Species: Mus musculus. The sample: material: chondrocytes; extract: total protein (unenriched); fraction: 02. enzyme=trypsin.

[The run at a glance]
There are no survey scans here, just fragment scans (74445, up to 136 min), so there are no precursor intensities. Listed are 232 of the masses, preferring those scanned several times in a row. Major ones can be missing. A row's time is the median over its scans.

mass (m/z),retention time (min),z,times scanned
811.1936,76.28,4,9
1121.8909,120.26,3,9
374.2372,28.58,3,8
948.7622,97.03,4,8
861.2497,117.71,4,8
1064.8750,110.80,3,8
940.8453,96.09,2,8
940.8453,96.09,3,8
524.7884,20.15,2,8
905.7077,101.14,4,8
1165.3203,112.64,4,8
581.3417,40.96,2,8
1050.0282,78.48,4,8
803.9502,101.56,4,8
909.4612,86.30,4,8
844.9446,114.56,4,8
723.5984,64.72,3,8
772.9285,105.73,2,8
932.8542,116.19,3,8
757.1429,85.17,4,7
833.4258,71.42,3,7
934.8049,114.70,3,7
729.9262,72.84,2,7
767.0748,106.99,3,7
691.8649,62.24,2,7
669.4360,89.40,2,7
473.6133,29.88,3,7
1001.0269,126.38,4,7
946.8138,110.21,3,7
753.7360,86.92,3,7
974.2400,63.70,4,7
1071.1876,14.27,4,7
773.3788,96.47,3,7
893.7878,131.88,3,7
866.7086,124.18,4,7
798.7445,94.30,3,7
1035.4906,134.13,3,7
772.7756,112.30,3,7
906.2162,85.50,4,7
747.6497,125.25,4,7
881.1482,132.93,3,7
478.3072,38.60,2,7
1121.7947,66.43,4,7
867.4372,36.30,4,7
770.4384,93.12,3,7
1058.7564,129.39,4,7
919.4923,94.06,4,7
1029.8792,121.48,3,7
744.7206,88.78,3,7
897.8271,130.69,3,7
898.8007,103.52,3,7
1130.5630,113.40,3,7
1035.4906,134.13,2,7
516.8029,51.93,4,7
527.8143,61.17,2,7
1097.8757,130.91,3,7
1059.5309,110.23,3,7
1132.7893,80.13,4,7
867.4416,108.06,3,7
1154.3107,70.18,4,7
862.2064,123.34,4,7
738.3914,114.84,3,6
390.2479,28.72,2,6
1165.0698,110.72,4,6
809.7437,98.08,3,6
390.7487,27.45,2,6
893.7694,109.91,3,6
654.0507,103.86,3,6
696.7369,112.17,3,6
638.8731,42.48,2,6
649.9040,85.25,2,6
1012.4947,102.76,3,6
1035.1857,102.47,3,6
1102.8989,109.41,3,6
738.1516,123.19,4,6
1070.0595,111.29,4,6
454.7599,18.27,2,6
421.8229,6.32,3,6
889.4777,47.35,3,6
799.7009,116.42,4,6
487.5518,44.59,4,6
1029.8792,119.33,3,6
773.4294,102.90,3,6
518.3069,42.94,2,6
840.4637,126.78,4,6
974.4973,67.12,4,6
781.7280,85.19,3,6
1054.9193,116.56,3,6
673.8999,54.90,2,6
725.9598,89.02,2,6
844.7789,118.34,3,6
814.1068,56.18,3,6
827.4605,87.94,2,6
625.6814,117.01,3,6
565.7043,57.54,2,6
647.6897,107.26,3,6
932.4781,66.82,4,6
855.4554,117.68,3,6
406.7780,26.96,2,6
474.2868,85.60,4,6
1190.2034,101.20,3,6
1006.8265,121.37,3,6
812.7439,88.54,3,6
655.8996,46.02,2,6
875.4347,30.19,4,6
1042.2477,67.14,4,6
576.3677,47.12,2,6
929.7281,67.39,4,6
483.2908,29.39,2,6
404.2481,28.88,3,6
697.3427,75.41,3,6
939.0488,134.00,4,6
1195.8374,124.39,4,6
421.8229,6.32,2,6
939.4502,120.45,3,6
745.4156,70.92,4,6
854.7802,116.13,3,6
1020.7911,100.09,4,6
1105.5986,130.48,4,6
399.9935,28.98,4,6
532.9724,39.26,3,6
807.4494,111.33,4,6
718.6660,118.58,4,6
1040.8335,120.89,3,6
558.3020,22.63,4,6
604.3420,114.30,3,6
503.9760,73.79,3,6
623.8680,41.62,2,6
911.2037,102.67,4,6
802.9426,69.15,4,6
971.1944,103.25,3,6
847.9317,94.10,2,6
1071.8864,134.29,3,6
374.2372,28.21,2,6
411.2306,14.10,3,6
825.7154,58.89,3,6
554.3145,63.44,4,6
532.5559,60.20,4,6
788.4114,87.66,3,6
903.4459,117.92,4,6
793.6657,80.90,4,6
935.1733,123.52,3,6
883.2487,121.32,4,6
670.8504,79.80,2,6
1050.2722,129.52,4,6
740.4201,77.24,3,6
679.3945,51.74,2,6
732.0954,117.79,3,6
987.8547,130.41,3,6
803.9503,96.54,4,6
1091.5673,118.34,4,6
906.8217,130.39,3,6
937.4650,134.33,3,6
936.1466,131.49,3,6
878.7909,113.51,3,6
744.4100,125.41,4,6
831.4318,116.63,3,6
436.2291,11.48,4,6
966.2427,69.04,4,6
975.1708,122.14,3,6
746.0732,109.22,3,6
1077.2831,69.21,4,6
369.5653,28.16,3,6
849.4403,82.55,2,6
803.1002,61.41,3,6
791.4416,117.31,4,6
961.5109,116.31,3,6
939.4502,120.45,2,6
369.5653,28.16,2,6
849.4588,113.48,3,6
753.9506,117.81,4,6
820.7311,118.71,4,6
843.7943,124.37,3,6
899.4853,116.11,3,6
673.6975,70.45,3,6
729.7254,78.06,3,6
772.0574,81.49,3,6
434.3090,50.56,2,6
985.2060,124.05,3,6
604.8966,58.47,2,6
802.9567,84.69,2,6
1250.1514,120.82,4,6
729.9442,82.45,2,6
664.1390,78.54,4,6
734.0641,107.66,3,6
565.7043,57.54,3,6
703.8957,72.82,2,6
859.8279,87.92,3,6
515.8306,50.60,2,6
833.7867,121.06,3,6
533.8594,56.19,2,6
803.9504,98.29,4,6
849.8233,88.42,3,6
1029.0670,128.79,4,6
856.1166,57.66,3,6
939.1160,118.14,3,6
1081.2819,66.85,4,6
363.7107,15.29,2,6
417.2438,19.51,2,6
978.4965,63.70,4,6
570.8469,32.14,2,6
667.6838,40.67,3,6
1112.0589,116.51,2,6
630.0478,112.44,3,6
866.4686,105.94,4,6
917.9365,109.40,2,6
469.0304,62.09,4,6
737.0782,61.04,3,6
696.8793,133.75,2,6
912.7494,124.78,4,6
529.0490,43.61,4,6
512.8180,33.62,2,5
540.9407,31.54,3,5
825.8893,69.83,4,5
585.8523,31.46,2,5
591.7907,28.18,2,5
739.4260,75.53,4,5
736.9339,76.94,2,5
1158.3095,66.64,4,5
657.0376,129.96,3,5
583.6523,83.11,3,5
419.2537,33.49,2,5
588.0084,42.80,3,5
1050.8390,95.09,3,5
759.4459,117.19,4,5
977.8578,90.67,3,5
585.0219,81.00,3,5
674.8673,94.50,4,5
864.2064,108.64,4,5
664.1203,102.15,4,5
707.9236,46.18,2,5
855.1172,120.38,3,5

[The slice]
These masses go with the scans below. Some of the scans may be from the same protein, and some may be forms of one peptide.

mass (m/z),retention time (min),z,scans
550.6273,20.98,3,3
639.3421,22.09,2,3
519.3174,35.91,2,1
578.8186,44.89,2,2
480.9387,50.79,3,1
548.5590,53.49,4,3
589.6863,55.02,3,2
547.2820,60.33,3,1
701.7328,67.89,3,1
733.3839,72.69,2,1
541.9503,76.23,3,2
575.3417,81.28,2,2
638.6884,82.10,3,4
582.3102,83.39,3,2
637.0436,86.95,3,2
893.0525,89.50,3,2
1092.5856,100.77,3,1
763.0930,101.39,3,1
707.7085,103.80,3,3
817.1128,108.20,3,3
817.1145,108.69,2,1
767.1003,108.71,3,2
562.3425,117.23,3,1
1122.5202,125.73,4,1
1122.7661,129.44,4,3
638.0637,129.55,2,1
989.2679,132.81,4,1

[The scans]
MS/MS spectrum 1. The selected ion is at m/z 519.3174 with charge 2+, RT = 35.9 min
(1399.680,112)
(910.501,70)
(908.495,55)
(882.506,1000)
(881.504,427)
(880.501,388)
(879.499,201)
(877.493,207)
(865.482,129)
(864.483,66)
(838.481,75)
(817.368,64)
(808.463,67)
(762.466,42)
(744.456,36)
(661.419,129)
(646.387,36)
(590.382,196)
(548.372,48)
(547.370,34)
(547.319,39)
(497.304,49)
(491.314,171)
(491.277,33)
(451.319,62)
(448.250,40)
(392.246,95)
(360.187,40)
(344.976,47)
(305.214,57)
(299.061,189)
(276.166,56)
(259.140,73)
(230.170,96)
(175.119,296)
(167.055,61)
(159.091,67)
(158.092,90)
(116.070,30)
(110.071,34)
Best match: (+304.21)-SVVATTR (99%)
Fragment ions:
* 175.119 = y1
* 276.166 = y2
* 448.250 = y4
* 547.319 = y5
* 646.387 = y6
* 392.246 = b1
* 491.314 = b2
* 590.382 = b3
* 661.419 = b4
* 762.466 = b5
* 158.092 = y1-17
* 259.140 = y2-17
* 360.187 = y3-17
* 744.456 = b5-18
* 305.214 = cleaved tag

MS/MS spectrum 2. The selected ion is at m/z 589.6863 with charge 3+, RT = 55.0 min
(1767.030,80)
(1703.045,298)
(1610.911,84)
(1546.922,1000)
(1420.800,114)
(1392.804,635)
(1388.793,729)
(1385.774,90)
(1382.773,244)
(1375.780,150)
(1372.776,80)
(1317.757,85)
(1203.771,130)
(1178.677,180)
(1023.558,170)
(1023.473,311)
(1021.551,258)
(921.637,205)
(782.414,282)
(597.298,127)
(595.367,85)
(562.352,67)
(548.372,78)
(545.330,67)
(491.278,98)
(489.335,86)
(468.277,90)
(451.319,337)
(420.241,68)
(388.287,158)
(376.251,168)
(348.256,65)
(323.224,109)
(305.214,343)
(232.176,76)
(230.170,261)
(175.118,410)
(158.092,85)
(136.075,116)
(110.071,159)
Best match: (+304.21)-ALK(+304.21)PANM(+15.99)LER (90%)
Fragment ions:
* 175.118 = y1
* 376.251 = b1
* 489.335 = b2
* 921.637 = b3
* 1203.771 = b6
* 158.092 = y1-17
* 782.414 = y7-64
* 348.256 = a1
* 305.214 = cleaved tag

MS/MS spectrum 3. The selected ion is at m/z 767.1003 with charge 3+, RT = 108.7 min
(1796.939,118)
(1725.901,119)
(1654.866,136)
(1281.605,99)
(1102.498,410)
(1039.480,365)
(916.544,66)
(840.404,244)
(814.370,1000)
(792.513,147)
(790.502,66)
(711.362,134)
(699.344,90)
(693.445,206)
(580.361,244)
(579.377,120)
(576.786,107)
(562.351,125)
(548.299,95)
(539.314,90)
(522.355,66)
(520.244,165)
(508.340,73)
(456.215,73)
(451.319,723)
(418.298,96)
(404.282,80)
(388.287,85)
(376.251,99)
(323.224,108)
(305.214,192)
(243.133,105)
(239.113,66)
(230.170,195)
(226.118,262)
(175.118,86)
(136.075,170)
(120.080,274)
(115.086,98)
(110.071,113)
Best match: (+304.21)-AYC(+57.02)DPQIEIIVIEK(+304.21) (99%)
Fragment ions:
* 451.319 = y1
* 580.361 = y2
* 693.445 = y3
* 792.513 = y4
* 376.251 = b1
* 539.314 = b2
* 699.344 = b3
* 814.370 = b4
* 1039.480 = b6
* 1281.605 = b8
* 562.351 = y2-18
* 226.118 = internal-PQ
* 243.133 = internal-IE
* 136.075 = immonium Y
* 305.214 = cleaved tag

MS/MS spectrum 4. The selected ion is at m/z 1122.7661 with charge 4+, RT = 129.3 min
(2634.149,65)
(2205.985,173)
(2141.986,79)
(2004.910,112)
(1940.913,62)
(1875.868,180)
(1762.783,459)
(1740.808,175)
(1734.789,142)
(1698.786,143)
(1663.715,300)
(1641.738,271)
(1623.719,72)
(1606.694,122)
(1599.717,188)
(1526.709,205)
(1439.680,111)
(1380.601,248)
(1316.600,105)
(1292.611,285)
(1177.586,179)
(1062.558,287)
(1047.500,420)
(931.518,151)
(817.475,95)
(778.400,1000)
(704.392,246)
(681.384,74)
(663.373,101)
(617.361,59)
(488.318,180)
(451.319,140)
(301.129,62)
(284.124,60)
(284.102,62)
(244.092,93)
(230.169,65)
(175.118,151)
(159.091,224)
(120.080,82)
Best match: (+304.21)-SRDN(+0.98)GPDGM(+15.99)EPEGVIESNWNEIVDSFDDMNLSESLLR (90%)
Fragment ions:
* 175.118 = y1
* 488.318 = y4
* 617.361 = y5
* 704.392 = y6
* 817.475 = y7
* 931.518 = y8
* 1062.558 = y9
* 1177.586 = y10
* 1292.611 = y11
* 1439.680 = y12
* 1526.709 = y13
* 1641.738 = y14
* 1740.808 = y15
* 663.373 = b3
* 778.400 = b4
* 1047.500 = b7
* 1380.601 = b10
* 1606.694 = b12
* 1663.715 = b13
* 1762.783 = b14
* 1875.868 = b15
* 2004.910 = b16
* 2205.985 = b18
* 1623.719 = y14-18
* 1316.600 = b10-64
* 1599.717 = b13-64
* 1698.786 = b14-64
* 1940.913 = b16-64
* 2141.986 = b18-64
* 1734.789 = a14
* 244.092 = internal-NE
* 284.124 = internal-PEG
* 301.129 = internal-NW
* 120.080 = immonium F
* 159.091 = immonium W

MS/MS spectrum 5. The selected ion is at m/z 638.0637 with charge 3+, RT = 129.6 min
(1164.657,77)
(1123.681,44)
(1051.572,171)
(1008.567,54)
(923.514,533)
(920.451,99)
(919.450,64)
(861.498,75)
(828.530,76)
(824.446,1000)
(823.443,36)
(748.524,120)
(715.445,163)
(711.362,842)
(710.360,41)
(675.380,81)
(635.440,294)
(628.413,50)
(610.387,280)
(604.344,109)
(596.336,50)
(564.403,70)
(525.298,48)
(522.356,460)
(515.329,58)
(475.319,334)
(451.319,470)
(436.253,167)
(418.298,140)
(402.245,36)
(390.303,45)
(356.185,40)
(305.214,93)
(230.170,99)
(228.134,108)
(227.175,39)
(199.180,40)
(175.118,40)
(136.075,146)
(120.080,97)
Best match: (+304.21)-GYADIVQLLLAK(+304.21) (99%)
Fragment ions:
* 451.319 = y1
* 522.356 = y2
* 635.440 = y3
* 748.524 = y4
* 525.298 = b2
* 596.336 = b3
* 711.362 = b4
* 824.446 = b5
* 923.514 = b6
* 1051.572 = b7
* 1164.657 = b8
* 199.180 = internal-LL-28
* 227.175 = internal-LL
* 228.134 = internal-VQ
* 136.075 = immonium Y
* 305.214 = cleaved tag

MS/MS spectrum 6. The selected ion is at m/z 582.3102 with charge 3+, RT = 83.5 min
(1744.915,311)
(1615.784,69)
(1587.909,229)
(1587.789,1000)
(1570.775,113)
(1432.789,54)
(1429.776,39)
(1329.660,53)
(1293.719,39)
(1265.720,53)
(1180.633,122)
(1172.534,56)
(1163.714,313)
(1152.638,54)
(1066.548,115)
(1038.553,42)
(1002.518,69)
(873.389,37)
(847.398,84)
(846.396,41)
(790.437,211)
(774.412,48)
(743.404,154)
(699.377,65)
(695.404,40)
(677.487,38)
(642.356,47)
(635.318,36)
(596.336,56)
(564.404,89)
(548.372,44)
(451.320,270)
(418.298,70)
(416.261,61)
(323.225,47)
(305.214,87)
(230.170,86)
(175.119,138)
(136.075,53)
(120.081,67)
Best match: (+304.21)-GFSVVADTPELQR plus a sodium ion in place of a proton (+21.982 Da), site not determined (90%)
Fragment ions:
* 175.119 = y1
* 416.261 = y3
* 642.356 = y5
* 743.404 = y6
* 596.336 = b3
* 695.404 = b4
* 1002.518 = b7
* 1329.660 = b10
* 1744.915 = precursor
* 120.081 = immonium F
* 305.214 = cleaved tag

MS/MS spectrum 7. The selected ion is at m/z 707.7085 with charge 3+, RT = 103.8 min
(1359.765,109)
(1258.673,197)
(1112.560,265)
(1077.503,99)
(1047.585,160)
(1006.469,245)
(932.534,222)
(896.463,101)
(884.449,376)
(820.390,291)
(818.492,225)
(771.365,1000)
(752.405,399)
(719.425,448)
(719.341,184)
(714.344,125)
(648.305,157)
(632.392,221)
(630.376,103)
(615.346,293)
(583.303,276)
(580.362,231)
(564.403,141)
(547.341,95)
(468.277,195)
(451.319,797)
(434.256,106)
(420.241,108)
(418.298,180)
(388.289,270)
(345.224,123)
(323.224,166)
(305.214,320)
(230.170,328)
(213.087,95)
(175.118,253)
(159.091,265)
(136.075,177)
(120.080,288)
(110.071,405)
Best match: (+304.21)-YDMGILDLGSGDEK(+304.21) (99%)
Fragment ions:
* 451.319 = y1
* 580.362 = y2
* 752.405 = y4
* 896.463 = y6
* 468.277 = b1
* 583.303 = b2
* 714.344 = b3
* 771.365 = b4
* 884.449 = b5
* 1112.560 = b7
* 136.075 = immonium Y
* 305.214 = cleaved tag

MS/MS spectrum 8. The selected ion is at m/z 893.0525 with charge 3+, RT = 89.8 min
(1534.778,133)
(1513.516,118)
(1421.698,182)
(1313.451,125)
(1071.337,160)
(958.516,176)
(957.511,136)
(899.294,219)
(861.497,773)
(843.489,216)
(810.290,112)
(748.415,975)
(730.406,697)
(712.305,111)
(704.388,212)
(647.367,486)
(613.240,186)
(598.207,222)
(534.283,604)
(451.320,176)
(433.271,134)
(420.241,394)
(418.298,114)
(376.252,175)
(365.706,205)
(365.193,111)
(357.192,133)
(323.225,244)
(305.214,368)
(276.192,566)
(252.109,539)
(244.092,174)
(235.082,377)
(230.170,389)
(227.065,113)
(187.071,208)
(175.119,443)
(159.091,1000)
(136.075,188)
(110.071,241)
Best match: (+304.21)-DNLTLWTSENQGDEGDAGEGEN plus a sodium ion in place of a proton (+21.982 Da), site not determined (40%) or another sequence or form (60%)
Fragment ions:
* 598.207 = y6
* 899.294 = y9
* 1071.337 = y11
* 1313.451 = y13
* 420.241 = b1
* 534.283 = b2
* 647.367 = b3
* 748.415 = b4
* 861.497 = b5
* 244.092 = y2-18
* 730.406 = b4-18
* 843.489 = b5-18
* 187.071 = internal-EG
* 159.091 = immonium W
* 305.214 = cleaved tag

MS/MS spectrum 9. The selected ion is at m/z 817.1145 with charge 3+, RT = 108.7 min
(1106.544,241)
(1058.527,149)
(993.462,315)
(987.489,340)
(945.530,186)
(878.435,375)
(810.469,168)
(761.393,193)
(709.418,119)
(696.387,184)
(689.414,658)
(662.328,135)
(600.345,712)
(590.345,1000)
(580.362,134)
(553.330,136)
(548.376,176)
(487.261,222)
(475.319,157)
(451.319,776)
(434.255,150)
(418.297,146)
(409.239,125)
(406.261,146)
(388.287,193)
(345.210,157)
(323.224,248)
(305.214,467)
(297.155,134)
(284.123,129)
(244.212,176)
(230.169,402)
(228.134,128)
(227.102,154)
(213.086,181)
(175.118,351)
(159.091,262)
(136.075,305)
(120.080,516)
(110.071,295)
Best match: (+304.21)-GIDVQQVSLVIN(+0.98)YDLPTNR (99%)
Fragment ions:
* 175.118 = y1
* 487.261 = y4
* 600.345 = y5
* 878.435 = y7
* 993.462 = y8
* 1106.544 = y9
* 475.319 = b2
* 590.345 = b3
* 689.414 = b4
* 945.530 = b6
* 228.134 = internal-VQ
* 136.075 = immonium Y
* 305.214 = cleaved tag

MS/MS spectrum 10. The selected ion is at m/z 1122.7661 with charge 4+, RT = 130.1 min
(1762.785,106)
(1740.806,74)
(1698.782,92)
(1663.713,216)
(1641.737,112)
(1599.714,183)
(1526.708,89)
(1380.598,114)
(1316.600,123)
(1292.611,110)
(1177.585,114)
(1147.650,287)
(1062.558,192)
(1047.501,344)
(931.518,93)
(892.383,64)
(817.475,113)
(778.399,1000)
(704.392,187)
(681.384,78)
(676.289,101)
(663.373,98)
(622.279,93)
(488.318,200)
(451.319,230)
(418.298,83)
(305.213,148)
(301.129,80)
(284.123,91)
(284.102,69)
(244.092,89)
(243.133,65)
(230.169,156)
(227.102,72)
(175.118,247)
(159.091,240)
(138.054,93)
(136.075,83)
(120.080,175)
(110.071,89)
Same precursor as scan 4. The peaks in common include that scan's y7, y8, y9, y10, y11, y13, y14 and y15.
Best match: (+304.21)-SRDN(+0.98)GPDGM(+15.99)EPEGVIESNWNEIVDSFDDMNLSESLLR (85%) or another sequence or form (15%)
Fragment ions:
* 175.118 = y1
* 488.318 = y4
* 704.392 = y6
* 817.475 = y7
* 931.518 = y8
* 1062.558 = y9
* 1177.585 = y10
* 1292.611 = y11
* 1526.708 = y13
* 1641.737 = y14
* 1740.806 = y15
* 663.373 = b3
* 778.399 = b4
* 1047.501 = b7
* 1380.598 = b10
* 1663.713 = b13
* 1762.785 = b14
* 1316.600 = b10-64
* 1599.714 = b13-64
* 1698.782 = b14-64
* 227.102 = internal-EP
* 243.133 = internal-IE
* 244.092 = internal-NE
* 284.123 = internal-PEG
* 301.129 = internal-NW
* 120.080 = immonium F
* 159.091 = immonium W
* 305.213 = cleaved tag

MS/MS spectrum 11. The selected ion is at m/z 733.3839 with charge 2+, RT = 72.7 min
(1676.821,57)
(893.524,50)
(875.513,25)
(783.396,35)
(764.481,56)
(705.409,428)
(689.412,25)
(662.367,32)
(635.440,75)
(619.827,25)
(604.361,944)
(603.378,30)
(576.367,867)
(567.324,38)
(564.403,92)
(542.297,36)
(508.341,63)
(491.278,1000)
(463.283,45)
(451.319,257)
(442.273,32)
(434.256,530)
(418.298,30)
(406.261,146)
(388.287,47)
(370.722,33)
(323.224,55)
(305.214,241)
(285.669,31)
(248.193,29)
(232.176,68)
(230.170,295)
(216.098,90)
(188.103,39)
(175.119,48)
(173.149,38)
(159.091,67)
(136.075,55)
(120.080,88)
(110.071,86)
Best match: NTGNWEEALK(+304.21) (90%)
Fragment ions:
* 451.319 = y1
* 564.403 = y2
* 635.440 = y3
* 764.481 = y4
* 893.524 = y5
* 216.098 = b2
* 875.513 = y5-18
* 188.103 = a2
* 159.091 = immonium W
* 305.214 = cleaved tag

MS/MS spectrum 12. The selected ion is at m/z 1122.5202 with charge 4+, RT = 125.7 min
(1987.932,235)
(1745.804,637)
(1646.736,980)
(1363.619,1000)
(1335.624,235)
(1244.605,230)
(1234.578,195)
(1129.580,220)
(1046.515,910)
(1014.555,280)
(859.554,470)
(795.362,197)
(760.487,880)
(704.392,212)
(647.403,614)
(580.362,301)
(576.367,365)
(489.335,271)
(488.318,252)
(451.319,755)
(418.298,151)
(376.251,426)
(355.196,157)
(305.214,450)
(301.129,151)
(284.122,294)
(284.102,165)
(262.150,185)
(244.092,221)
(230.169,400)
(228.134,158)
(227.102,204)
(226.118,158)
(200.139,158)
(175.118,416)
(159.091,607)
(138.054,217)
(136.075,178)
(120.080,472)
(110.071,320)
Compared with scan 4, the neutral mass is about 0.98 Da lighter. Shared peaks include that scan's y1, y4 and y6. Moved by the same mass: scan 4's b7 to 1046.515.
Best match: (+304.21)-SRDNGPDGMEPEGVIESNWNEIVDSFDDM(+15.99)NLSESLLR (90%)
Fragment ions:
* 175.118 = y1
* 488.318 = y4
* 704.392 = y6
* 1046.515 = b7
* 1234.578 = b9
* 1363.619 = b10
* 795.362 = b12^2
* 1646.736 = b13
* 1745.804 = b14
* 1987.932 = b16
* 1014.555 = y9-64
* 1129.580 = y10-64
* 1244.605 = y11-64
* 1335.624 = a10
* 200.139 = internal-NL-28
* 227.102 = internal-EP
* 228.134 = internal-NL
* 244.092 = internal-NE
* 284.122 = internal-PEG
* 301.129 = internal-NW
* 120.080 = immonium F
* 159.091 = immonium W
* 305.214 = cleaved tag

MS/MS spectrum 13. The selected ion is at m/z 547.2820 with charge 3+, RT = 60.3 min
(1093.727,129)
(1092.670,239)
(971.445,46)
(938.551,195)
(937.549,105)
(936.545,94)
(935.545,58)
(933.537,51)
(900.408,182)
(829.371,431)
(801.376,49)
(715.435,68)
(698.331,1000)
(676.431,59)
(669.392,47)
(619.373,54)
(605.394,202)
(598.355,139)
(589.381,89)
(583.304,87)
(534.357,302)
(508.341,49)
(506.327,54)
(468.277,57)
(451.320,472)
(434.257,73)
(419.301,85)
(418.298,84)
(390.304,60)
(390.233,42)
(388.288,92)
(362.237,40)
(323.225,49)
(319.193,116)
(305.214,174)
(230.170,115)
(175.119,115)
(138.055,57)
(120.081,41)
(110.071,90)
Best match: (+304.21)-YDDMAAAM(+15.99)K(+304.21) (99%)
Fragment ions:
* 451.320 = y1
* 598.355 = y2
* 669.392 = y3
* 468.277 = b1
* 583.304 = b2
* 698.331 = b3
* 829.371 = b4
* 900.408 = b5
* 971.445 = b6
* 534.357 = y2-64
* 605.394 = y3-64
* 676.431 = y4-64
* 801.376 = a4
* 305.214 = cleaved tag

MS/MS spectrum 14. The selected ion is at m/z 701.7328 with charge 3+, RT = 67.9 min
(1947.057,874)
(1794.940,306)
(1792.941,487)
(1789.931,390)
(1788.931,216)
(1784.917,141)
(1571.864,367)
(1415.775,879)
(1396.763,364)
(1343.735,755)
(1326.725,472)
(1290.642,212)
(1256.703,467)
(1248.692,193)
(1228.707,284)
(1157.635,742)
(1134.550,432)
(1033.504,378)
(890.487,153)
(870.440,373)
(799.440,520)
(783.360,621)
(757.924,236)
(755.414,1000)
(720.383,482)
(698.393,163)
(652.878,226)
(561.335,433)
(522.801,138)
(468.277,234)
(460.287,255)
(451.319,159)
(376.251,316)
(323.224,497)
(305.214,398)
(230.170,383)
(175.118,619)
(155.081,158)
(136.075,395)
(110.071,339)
Best match: (+304.21)-AYGFEK(+304.21)PSAIQQR (55%) or another sequence or form (45%)
Fragment ions:
* 175.118 = y1
* 799.440 = y7
* 376.251 = b1
* 652.878 = b6^2
* 1343.735 = y9-17
* 136.075 = immonium Y
* 305.214 = cleaved tag

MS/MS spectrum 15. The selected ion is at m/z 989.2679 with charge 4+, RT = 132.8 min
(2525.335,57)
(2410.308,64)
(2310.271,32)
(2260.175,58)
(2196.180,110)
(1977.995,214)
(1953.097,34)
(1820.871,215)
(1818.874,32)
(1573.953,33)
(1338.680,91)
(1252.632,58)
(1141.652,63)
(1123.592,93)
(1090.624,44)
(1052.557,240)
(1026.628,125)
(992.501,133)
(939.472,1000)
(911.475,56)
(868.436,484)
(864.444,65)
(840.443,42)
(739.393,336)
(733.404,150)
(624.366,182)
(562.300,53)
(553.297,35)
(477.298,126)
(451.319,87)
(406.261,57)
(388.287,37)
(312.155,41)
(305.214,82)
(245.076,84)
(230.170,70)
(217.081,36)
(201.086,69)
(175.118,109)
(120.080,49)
Best match: (+304.21)-TAFDEAIAELDTLNEESYK(+304.21)DSTLIM(+15.99)QLLR (90%)
Fragment ions:
* 175.118 = y1
* 1090.624 = y9
* 2260.175 = y16
* 406.261 = b1
* 477.298 = b2
* 624.366 = b3
* 739.393 = b4
* 868.436 = b5
* 939.472 = b6
* 1052.557 = b7
* 1123.592 = b8
* 1252.632 = b9
* 1026.628 = y9-64
* 1141.652 = y10-64
* 1573.953 = y11-64
* 1953.097 = y14-64
* 2196.180 = y16-64
* 2410.308 = y18-64
* 2525.335 = y19-64
* 840.443 = a5
* 911.475 = a6
* 201.086 = internal-EA
* 217.081 = internal-DT
* 245.076 = internal-DE
* 120.080 = immonium F
* 305.214 = cleaved tag

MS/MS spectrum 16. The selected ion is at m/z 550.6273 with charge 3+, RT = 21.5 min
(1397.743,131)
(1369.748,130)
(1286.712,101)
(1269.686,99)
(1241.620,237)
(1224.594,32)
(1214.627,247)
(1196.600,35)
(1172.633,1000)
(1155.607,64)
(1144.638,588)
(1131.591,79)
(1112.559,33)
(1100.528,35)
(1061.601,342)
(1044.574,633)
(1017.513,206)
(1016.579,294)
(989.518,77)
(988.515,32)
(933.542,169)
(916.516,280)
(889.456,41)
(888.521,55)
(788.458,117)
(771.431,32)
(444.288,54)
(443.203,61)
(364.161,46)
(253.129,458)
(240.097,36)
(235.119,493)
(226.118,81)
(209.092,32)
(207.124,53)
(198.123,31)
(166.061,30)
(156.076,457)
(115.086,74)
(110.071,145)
Best match: (+304.21)-RPTEQQQPQPH (99%)
Fragment ions:
* 156.076 = y1
* 253.129 = y2
* 788.458 = b4
* 916.516 = b5
* 1044.574 = b6
* 1172.633 = b7
* 1269.686 = b8
* 1397.743 = b9
* 235.119 = y2-18
* 364.161 = y3-17
* 771.431 = b4-17
* 1155.607 = b7-17
* 888.521 = a5
* 1016.579 = a6
* 1144.638 = a7
* 1369.748 = a9
* 198.123 = internal-QP-28
* 226.118 = internal-QP
* 110.071 = immonium H

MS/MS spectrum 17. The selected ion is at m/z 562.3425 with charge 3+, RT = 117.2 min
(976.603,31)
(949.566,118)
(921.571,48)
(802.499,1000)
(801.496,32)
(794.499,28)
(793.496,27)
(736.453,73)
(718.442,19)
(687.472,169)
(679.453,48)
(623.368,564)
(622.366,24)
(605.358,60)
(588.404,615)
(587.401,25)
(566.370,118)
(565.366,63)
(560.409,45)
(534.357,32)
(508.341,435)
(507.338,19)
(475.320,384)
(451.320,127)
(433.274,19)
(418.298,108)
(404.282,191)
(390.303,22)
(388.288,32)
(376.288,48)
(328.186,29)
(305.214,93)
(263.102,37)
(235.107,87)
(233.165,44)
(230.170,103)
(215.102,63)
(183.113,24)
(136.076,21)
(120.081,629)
Best match: (+304.21)-VALVDFLDGK(+304.21) (99%)
Fragment ions:
* 451.320 = y1
* 508.341 = y2
* 623.368 = y3
* 736.453 = y4
* 404.282 = b1
* 475.320 = b2
* 588.404 = b3
* 687.472 = b4
* 802.499 = b5
* 949.566 = b6
* 605.358 = y3-18
* 718.442 = y4-18
* 376.288 = a1
* 560.409 = a3
* 921.571 = a6
* 215.102 = internal-VD
* 235.107 = internal-DF-28
* 263.102 = internal-DF
* 328.186 = internal-LVD
* 120.081 = immonium F
* 305.214 = cleaved tag

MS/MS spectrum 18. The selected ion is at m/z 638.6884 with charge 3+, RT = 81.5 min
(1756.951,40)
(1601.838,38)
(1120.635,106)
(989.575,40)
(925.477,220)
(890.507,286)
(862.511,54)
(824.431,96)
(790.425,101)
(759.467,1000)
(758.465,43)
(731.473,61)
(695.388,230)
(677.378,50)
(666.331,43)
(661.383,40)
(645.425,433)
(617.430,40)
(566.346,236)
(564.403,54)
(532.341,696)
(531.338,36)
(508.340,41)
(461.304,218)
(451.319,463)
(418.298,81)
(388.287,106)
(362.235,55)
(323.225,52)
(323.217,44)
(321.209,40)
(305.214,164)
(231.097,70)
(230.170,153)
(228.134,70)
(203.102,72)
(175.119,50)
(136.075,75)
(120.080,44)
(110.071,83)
Best match: (+304.21)-GVAINMVTEEDK(+304.21) (99%)
Fragment ions:
* 451.319 = y1
* 566.346 = y2
* 695.388 = y3
* 824.431 = y4
* 925.477 = y5
* 362.235 = b1
* 461.304 = b2
* 532.341 = b3
* 645.425 = b4
* 759.467 = b5
* 890.507 = b6
* 989.575 = b7
* 677.378 = y3-18
* 617.430 = a4
* 731.473 = a5
* 862.511 = a6
* 203.102 = internal-TE-28
* 228.134 = internal-IN
* 231.097 = internal-TE
* 305.214 = cleaved tag

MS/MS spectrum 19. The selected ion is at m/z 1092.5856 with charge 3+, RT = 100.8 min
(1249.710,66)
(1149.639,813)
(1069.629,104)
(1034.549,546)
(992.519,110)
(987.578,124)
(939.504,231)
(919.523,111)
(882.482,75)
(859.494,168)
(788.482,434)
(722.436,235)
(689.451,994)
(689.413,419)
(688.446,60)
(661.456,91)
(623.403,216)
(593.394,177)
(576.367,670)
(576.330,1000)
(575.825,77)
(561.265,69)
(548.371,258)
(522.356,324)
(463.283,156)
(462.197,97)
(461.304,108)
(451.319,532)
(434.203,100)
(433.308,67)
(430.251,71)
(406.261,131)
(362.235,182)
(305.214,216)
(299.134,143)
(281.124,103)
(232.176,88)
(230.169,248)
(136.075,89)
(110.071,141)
Best match: (+304.21)-TGLIPSNYVAEQAESIDNPLHEAAK(+304.21) (99%)
Fragment ions:
* 451.319 = y1
* 522.356 = y2
* 593.394 = y3
* 722.436 = y4
* 859.494 = y5
* 430.251 = y5^2
* 1069.629 = y7
* 406.261 = b1
* 463.283 = b2
* 576.367 = b3
* 689.451 = b4
* 987.578 = b7
* 1249.710 = b9
* 433.308 = y1-18
* 548.371 = a3
* 661.456 = a4
* 281.124 = internal-PSN-18
* 299.134 = internal-PSN
* 462.197 = internal-PSNY
* 561.265 = internal-PSNYV
* 110.071 = immonium H
* 136.075 = immonium Y
* 305.214 = cleaved tag
Likely co-fragmented peptide: (+304.21)-GVDIVMDPLGGSDTAK(+304.21) (2+), giving b2 461.304, b3 576.330, y3 623.403, b4 689.413, b5 788.482, y6 882.482, b6 919.523, y7 939.504, b7 1034.549, y9 1149.639

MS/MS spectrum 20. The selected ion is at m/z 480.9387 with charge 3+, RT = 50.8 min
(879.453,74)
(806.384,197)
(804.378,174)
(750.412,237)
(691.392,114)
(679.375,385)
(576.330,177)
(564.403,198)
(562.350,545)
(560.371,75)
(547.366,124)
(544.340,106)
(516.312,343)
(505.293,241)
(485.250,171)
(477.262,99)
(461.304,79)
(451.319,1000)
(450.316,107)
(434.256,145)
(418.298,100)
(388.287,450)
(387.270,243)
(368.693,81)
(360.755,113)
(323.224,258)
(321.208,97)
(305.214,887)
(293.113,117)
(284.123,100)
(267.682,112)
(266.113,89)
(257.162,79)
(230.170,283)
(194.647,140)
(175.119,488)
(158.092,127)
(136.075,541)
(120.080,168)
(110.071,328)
Best match: K(+304.21)EEAYELVR (80%) or (+304.21)-KEEAYELVR (20%)
Same sequence; the site is what is uncertain.
Fragment ions for the first candidate:
* 175.119 = y1
* 387.270 = y3
* 516.312 = y4
* 679.375 = y5
* 750.412 = y6
* 879.453 = y7
* 562.350 = b2
* 691.392 = b3
* 158.092 = y1-17
* 257.162 = y2-17
* 544.340 = b2-18
* 136.075 = immonium Y
* 305.214 = cleaved tag

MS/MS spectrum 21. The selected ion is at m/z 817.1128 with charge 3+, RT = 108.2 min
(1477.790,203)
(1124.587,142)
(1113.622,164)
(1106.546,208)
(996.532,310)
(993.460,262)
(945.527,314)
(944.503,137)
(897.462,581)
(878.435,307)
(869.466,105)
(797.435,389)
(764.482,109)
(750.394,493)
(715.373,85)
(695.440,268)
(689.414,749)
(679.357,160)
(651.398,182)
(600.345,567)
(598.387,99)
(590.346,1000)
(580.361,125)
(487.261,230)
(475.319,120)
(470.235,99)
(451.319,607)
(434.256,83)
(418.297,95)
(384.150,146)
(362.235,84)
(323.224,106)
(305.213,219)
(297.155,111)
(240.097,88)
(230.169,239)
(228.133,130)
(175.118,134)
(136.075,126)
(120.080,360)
The same precursor as scan 9 and at about the same time. The peaks in common include scan 9's b4, b6, y1, y4, y5, y7, y8 and y9.
Best match: (+304.21)-GIDVQQVSLVIN(+0.98)YDLPTNR (99%)
Fragment ions:
* 175.118 = y1
* 487.261 = y4
* 600.345 = y5
* 715.373 = y6
* 878.435 = y7
* 993.460 = y8
* 1106.546 = y9
* 362.235 = b1
* 475.319 = b2
* 590.346 = b3
* 689.414 = b4
* 945.527 = b6
* 470.235 = y4-17
* 1113.622 = b8-18
* 228.133 = internal-VQ
* 136.075 = immonium Y
* 305.213 = cleaved tag

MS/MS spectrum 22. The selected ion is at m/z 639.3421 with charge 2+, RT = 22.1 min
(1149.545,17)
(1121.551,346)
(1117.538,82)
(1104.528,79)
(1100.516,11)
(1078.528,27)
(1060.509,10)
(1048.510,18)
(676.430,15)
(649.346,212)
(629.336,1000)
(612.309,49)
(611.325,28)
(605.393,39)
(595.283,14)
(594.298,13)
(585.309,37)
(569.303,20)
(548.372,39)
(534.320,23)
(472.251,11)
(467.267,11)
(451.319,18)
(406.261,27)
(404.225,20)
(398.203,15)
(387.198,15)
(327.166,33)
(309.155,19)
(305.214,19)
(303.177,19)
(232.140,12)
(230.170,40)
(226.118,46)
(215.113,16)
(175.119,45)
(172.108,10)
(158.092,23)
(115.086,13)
Best match: (+304.21)-TQDPQTAGR (99%)
Fragment ions:
* 175.119 = y1
* 232.140 = y2
* 303.177 = y3
* 404.225 = y4
* 629.336 = y6
* 406.261 = b1
* 534.320 = b2
* 649.346 = b3
* 158.092 = y1-17
* 215.113 = y2-17
* 387.198 = y4-17
* 611.325 = y6-18
* 612.309 = y6-17
* 226.118 = internal-PQ
* 309.155 = internal-PQT-18
* 327.166 = internal-PQT
* 398.203 = internal-PQTA
* 305.214 = cleaved tag

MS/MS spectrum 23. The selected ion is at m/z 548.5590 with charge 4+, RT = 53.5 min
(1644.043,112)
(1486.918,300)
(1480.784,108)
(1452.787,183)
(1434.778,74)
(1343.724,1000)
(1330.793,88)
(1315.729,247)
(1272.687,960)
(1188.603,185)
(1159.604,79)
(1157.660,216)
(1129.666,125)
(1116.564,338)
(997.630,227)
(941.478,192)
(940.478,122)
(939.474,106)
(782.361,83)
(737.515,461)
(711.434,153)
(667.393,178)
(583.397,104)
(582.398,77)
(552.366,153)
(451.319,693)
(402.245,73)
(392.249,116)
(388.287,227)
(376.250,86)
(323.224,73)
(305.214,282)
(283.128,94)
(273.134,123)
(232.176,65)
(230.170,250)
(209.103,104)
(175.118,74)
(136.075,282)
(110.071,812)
Best match: (+304.21)-K(+304.21)PYC(+57.02)N(+0.98)AHYPK(+304.21) (98%)
Fragment ions:
* 451.319 = y1
* 711.434 = y3
* 737.515 = b1
* 997.630 = b3
* 1157.660 = b4
* 1272.687 = b5
* 1343.724 = b6
* 1480.784 = b7
* 1129.666 = a4
* 1315.729 = a6
* 1452.787 = a7
* 209.103 = internal-AH
* 110.071 = immonium H
* 136.075 = immonium Y
* 305.214 = cleaved tag

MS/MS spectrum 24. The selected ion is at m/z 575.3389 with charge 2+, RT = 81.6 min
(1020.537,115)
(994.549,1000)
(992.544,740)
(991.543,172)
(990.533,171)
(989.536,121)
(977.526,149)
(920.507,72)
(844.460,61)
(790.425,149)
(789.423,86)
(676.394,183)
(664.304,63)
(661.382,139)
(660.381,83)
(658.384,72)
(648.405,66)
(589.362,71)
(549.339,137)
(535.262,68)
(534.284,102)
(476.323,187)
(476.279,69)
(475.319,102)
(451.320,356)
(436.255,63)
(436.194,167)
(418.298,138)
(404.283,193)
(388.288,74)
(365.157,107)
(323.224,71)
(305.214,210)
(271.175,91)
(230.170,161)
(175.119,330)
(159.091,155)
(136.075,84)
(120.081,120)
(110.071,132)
Best match: (+304.21)-GNLSWLR (98%)
Fragment ions:
* 175.119 = y1
* 476.279 = b2
* 589.362 = b3
* 676.394 = b4
* 271.175 = y2-17
* 658.384 = b4-18
* 844.460 = b5-18
* 159.091 = immonium W
* 305.214 = cleaved tag

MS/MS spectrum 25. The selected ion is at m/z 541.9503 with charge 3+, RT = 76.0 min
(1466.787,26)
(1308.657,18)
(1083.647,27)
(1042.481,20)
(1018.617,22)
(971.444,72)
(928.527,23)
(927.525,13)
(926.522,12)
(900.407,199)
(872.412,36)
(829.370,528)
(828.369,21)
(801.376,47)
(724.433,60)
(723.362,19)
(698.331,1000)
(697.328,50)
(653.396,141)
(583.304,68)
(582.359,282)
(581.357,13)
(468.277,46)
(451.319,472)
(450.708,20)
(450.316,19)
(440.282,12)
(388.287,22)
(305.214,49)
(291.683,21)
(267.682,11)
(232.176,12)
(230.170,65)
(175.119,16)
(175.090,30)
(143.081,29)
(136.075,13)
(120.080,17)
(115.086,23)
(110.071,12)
Relative to scan 13, the neutral mass is about 16.00 Da lighter. The peaks in common include that scan's b1, b2, b3, b4, b5, b6 and y1. Shifted by that mass: that scan's y2 to 582.359, y3 to 653.396.
Best match: (+304.21)-YDDMAAAMK(+304.21) (99%)
Fragment ions:
* 451.319 = y1
* 582.359 = y2
* 291.683 = y2^2
* 653.396 = y3
* 724.433 = y4
* 468.277 = b1
* 583.304 = b2
* 698.331 = b3
* 829.370 = b4
* 900.407 = b5
* 971.444 = b6
* 1042.481 = b7
* 440.282 = a1
* 801.376 = a4
* 872.412 = a5
* 115.086 = internal-AA-28
* 143.081 = internal-AA
* 136.075 = immonium Y
* 305.214 = cleaved tag

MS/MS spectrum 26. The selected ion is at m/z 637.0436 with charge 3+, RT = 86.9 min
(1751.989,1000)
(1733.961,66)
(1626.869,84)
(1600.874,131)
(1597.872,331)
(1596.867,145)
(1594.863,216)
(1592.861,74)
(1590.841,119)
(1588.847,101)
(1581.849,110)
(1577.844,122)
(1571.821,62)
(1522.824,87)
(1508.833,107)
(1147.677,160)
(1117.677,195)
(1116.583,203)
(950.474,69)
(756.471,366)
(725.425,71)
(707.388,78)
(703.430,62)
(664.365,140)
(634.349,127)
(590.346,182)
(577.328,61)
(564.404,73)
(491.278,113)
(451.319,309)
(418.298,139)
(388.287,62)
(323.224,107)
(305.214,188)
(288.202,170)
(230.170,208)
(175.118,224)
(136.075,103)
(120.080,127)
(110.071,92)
Best match: (+304.21)-WDK(+304.21)DNLQILR (99%)
Fragment ions:
* 175.118 = y1
* 288.202 = y2
* 756.471 = y6
* 577.328 = b4^2
* 634.349 = b5^2
* 1508.833 = b7
* 305.214 = cleaved tag

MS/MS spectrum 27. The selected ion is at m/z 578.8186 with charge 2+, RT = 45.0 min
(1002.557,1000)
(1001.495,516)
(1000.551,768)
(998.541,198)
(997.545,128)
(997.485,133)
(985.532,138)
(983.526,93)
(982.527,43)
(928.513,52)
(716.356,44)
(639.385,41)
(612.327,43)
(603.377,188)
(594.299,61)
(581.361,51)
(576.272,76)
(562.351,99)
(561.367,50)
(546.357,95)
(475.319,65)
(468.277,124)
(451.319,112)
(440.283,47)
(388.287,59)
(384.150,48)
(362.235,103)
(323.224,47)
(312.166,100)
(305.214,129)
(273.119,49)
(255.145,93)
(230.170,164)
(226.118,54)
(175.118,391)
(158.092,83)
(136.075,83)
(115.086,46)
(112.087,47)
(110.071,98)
Best match: (+304.21)-YLGTQDR (45%) or another sequence or form (55%)
Fragment ions:
* 175.118 = y1
* 576.272 = y5
* 468.277 = b1
* 581.361 = b2
* 158.092 = y1-17
* 273.119 = y2-17
* 440.283 = a1
* 112.087 = immonium R-17
* 136.075 = immonium Y
* 305.214 = cleaved tag

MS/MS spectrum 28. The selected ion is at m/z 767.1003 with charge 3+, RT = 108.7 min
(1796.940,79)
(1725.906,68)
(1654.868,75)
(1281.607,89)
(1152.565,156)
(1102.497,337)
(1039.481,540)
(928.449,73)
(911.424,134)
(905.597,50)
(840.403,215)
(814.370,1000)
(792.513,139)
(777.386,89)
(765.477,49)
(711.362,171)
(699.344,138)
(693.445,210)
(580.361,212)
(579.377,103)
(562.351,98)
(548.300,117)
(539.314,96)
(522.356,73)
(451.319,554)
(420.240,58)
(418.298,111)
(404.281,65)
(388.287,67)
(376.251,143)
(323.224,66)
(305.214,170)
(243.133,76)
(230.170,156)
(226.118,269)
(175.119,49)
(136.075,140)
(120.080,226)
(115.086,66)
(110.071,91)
The same precursor as scan 3 and at about the same time. Recurring here: that scan's b3, b4, b6, b8, y1, y2, y3 and y4.
Best match: (+304.21)-AYC(+57.02)DPQIEIIVIEK(+304.21) (99%)
Fragment ions:
* 451.319 = y1
* 580.361 = y2
* 693.445 = y3
* 792.513 = y4
* 905.597 = y5
* 376.251 = b1
* 539.314 = b2
* 699.344 = b3
* 814.370 = b4
* 911.424 = b5
* 1039.481 = b6
* 1152.565 = b7
* 1281.607 = b8
* 562.351 = y2-18
* 226.118 = internal-PQ
* 243.133 = internal-IE
* 136.075 = immonium Y
* 305.214 = cleaved tag

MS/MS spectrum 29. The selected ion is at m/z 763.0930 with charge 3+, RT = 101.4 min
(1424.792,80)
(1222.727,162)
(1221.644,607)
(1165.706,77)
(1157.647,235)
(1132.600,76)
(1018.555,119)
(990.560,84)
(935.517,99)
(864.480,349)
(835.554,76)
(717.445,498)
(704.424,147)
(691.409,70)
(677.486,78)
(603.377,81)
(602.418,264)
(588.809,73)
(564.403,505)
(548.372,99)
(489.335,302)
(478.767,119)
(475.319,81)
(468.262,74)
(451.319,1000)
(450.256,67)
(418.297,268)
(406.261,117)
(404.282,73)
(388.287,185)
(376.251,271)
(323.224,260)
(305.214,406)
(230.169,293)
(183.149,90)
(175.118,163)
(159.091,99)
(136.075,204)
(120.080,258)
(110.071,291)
Best match: (+304.21)-LALDM(+15.99)ATNAAC(+57.02)ASLLK(+304.21) (99%)
Fragment ions:
* 451.319 = y1
* 564.403 = y2
* 677.486 = y3
* 835.554 = y5
* 418.297 = b1
* 489.335 = b2
* 602.418 = b3
* 717.445 = b4
* 864.480 = b5
* 935.517 = b6
* 1221.644 = b9
* 1018.555 = b7-18
* 1132.600 = b8-18
* 1157.647 = b9-64
* 305.214 = cleaved tag

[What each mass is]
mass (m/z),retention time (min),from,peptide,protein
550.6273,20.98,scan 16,(+304.21)-RPTEQQQPQPH,Lasp1
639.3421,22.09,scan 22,(+304.21)-TQDPQTAGR,Zc3hav1
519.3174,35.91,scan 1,(+304.21)-SVVATTR,Zc3hav1
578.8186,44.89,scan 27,(+304.21)-YLGTQDR (only a guess),"Zc3hav1, if the peptide is right"
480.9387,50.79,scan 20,K(+304.21)EEAYELVR (site uncertain),Naa15
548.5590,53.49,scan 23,(+304.21)-K(+304.21)PYC(+57.02)N(+0.98)AHYPK(+304.21),Lasp1 (or a close relative)
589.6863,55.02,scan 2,(+304.21)-ALK(+304.21)PANM(+15.99)LER,Naa15
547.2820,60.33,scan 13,(+304.21)-YDDMAAAM(+15.99)K(+304.21),Ywhab (or a close relative)
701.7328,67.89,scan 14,(+304.21)-AYGFEK(+304.21)PSAIQQR (uncertain),"Eif4a1 (or a close relative), if the peptide is right"
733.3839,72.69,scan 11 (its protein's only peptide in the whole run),NTGNWEEALK(+304.21),Trmt10c (rests on one peptide)
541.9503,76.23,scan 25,(+304.21)-YDDMAAAMK(+304.21),Ywhab (or a close relative)
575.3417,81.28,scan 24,(+304.21)-GNLSWLR,Ostf1
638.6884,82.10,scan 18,(+304.21)-GVAINMVTEEDK(+304.21),Eif4a1
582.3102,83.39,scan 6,(+304.21)-GFSVVADTPELQR with a sodium ion in place of a proton (+21.982 Da); the site is not settled,Lasp1
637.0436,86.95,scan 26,(+304.21)-WDK(+304.21)DNLQILR,Naa15
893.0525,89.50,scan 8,"(+304.21)-DNLTLWTSENQGDEGDAGEGEN and a sodium ion in place of a proton (+21.982 Da), position not fixed by the fragments (only a guess)","Ywhab, if the peptide is right"
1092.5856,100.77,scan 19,(+304.21)-TGLIPSNYVAEQAESIDNPLHEAAK(+304.21),Ostf1
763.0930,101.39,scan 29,(+304.21)-LALDM(+15.99)ATNAAC(+57.02)ASLLK(+304.21),Ostf1
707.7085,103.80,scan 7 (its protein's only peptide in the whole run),(+304.21)-YDMGILDLGSGDEK(+304.21),Sbno1 (rests on one peptide)
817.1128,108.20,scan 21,(+304.21)-GIDVQQVSLVIN(+0.98)YDLPTNR,Eif4a1 (or a close relative)
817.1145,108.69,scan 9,(+304.21)-GIDVQQVSLVIN(+0.98)YDLPTNR,Eif4a1 (or a close relative)
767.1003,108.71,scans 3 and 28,(+304.21)-AYC(+57.02)DPQIEIIVIEK(+304.21),Zc3hav1
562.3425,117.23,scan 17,(+304.21)-VALVDFLDGK(+304.21),Skic3
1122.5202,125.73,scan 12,(+304.21)-SRDNGPDGMEPEGVIESNWNEIVDSFDDM(+15.99)NLSESLLR,Eif4a1
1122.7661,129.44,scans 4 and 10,(+304.21)-SRDN(+0.98)GPDGM(+15.99)EPEGVIESNWNEIVDSFDDMNLSESLLR,Eif4a1
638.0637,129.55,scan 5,(+304.21)-GYADIVQLLLAK(+304.21),Ostf1
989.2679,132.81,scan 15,(+304.21)-TAFDEAIAELDTLNEESYK(+304.21)DSTLIM(+15.99)QLLR,Ywhab

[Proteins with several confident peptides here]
- Scans 1, 3, 22 and 28: 3 peptides of Zinc finger CCCH-type antiviral protein 1 (Zc3hav1, Q3UPF5). These scans cover residues 63-69, 435-443 and 648-661 of its 946 residues. Scan 27 may belong here too.
- Scans 2, 20 and 26: 3 peptides of N-alpha-acetyltransferase 15, NatA auxiliary subunit (Naa15, Q80UM3). These scans cover residues 62-70, 109-118 and 267-276 of its 865 residues.
- Scans 4, 9, 10, 12, 18 and 21: 3 peptides of Eukaryotic initiation factor 4A-I (Eif4a1, P60843). These scans cover residues 9-45, 335-353 and 370-381 of its 406 residues. 1 of the peptides could also come from a close relative. Scan 14 may belong here too.
- Scans 5, 19, 24 and 29: 4 peptides of Osteoclast-stimulating factor 1 (Ostf1, Q62422). These scans cover residues 58-82, 84-90, 151-162 and 175-190 of its 215 residues.
- Scans 6, 16 and 23: 3 peptides of LIM and SH3 domain protein 1 (Lasp1, Q61792). These scans cover residues 50-59, 97-109 and 154-164 of its 263 residues. 1 of the peptides could also come from a close relative.
- Scans 13, 15 and 25: 2 peptides of 14-3-3 protein beta/alpha (Ywhab, Q9CQV8). These scans cover residues 21-29 and 196-224 of its 246 residues. 1 of the peptides could also come from a close relative. Scan 8 may belong here too.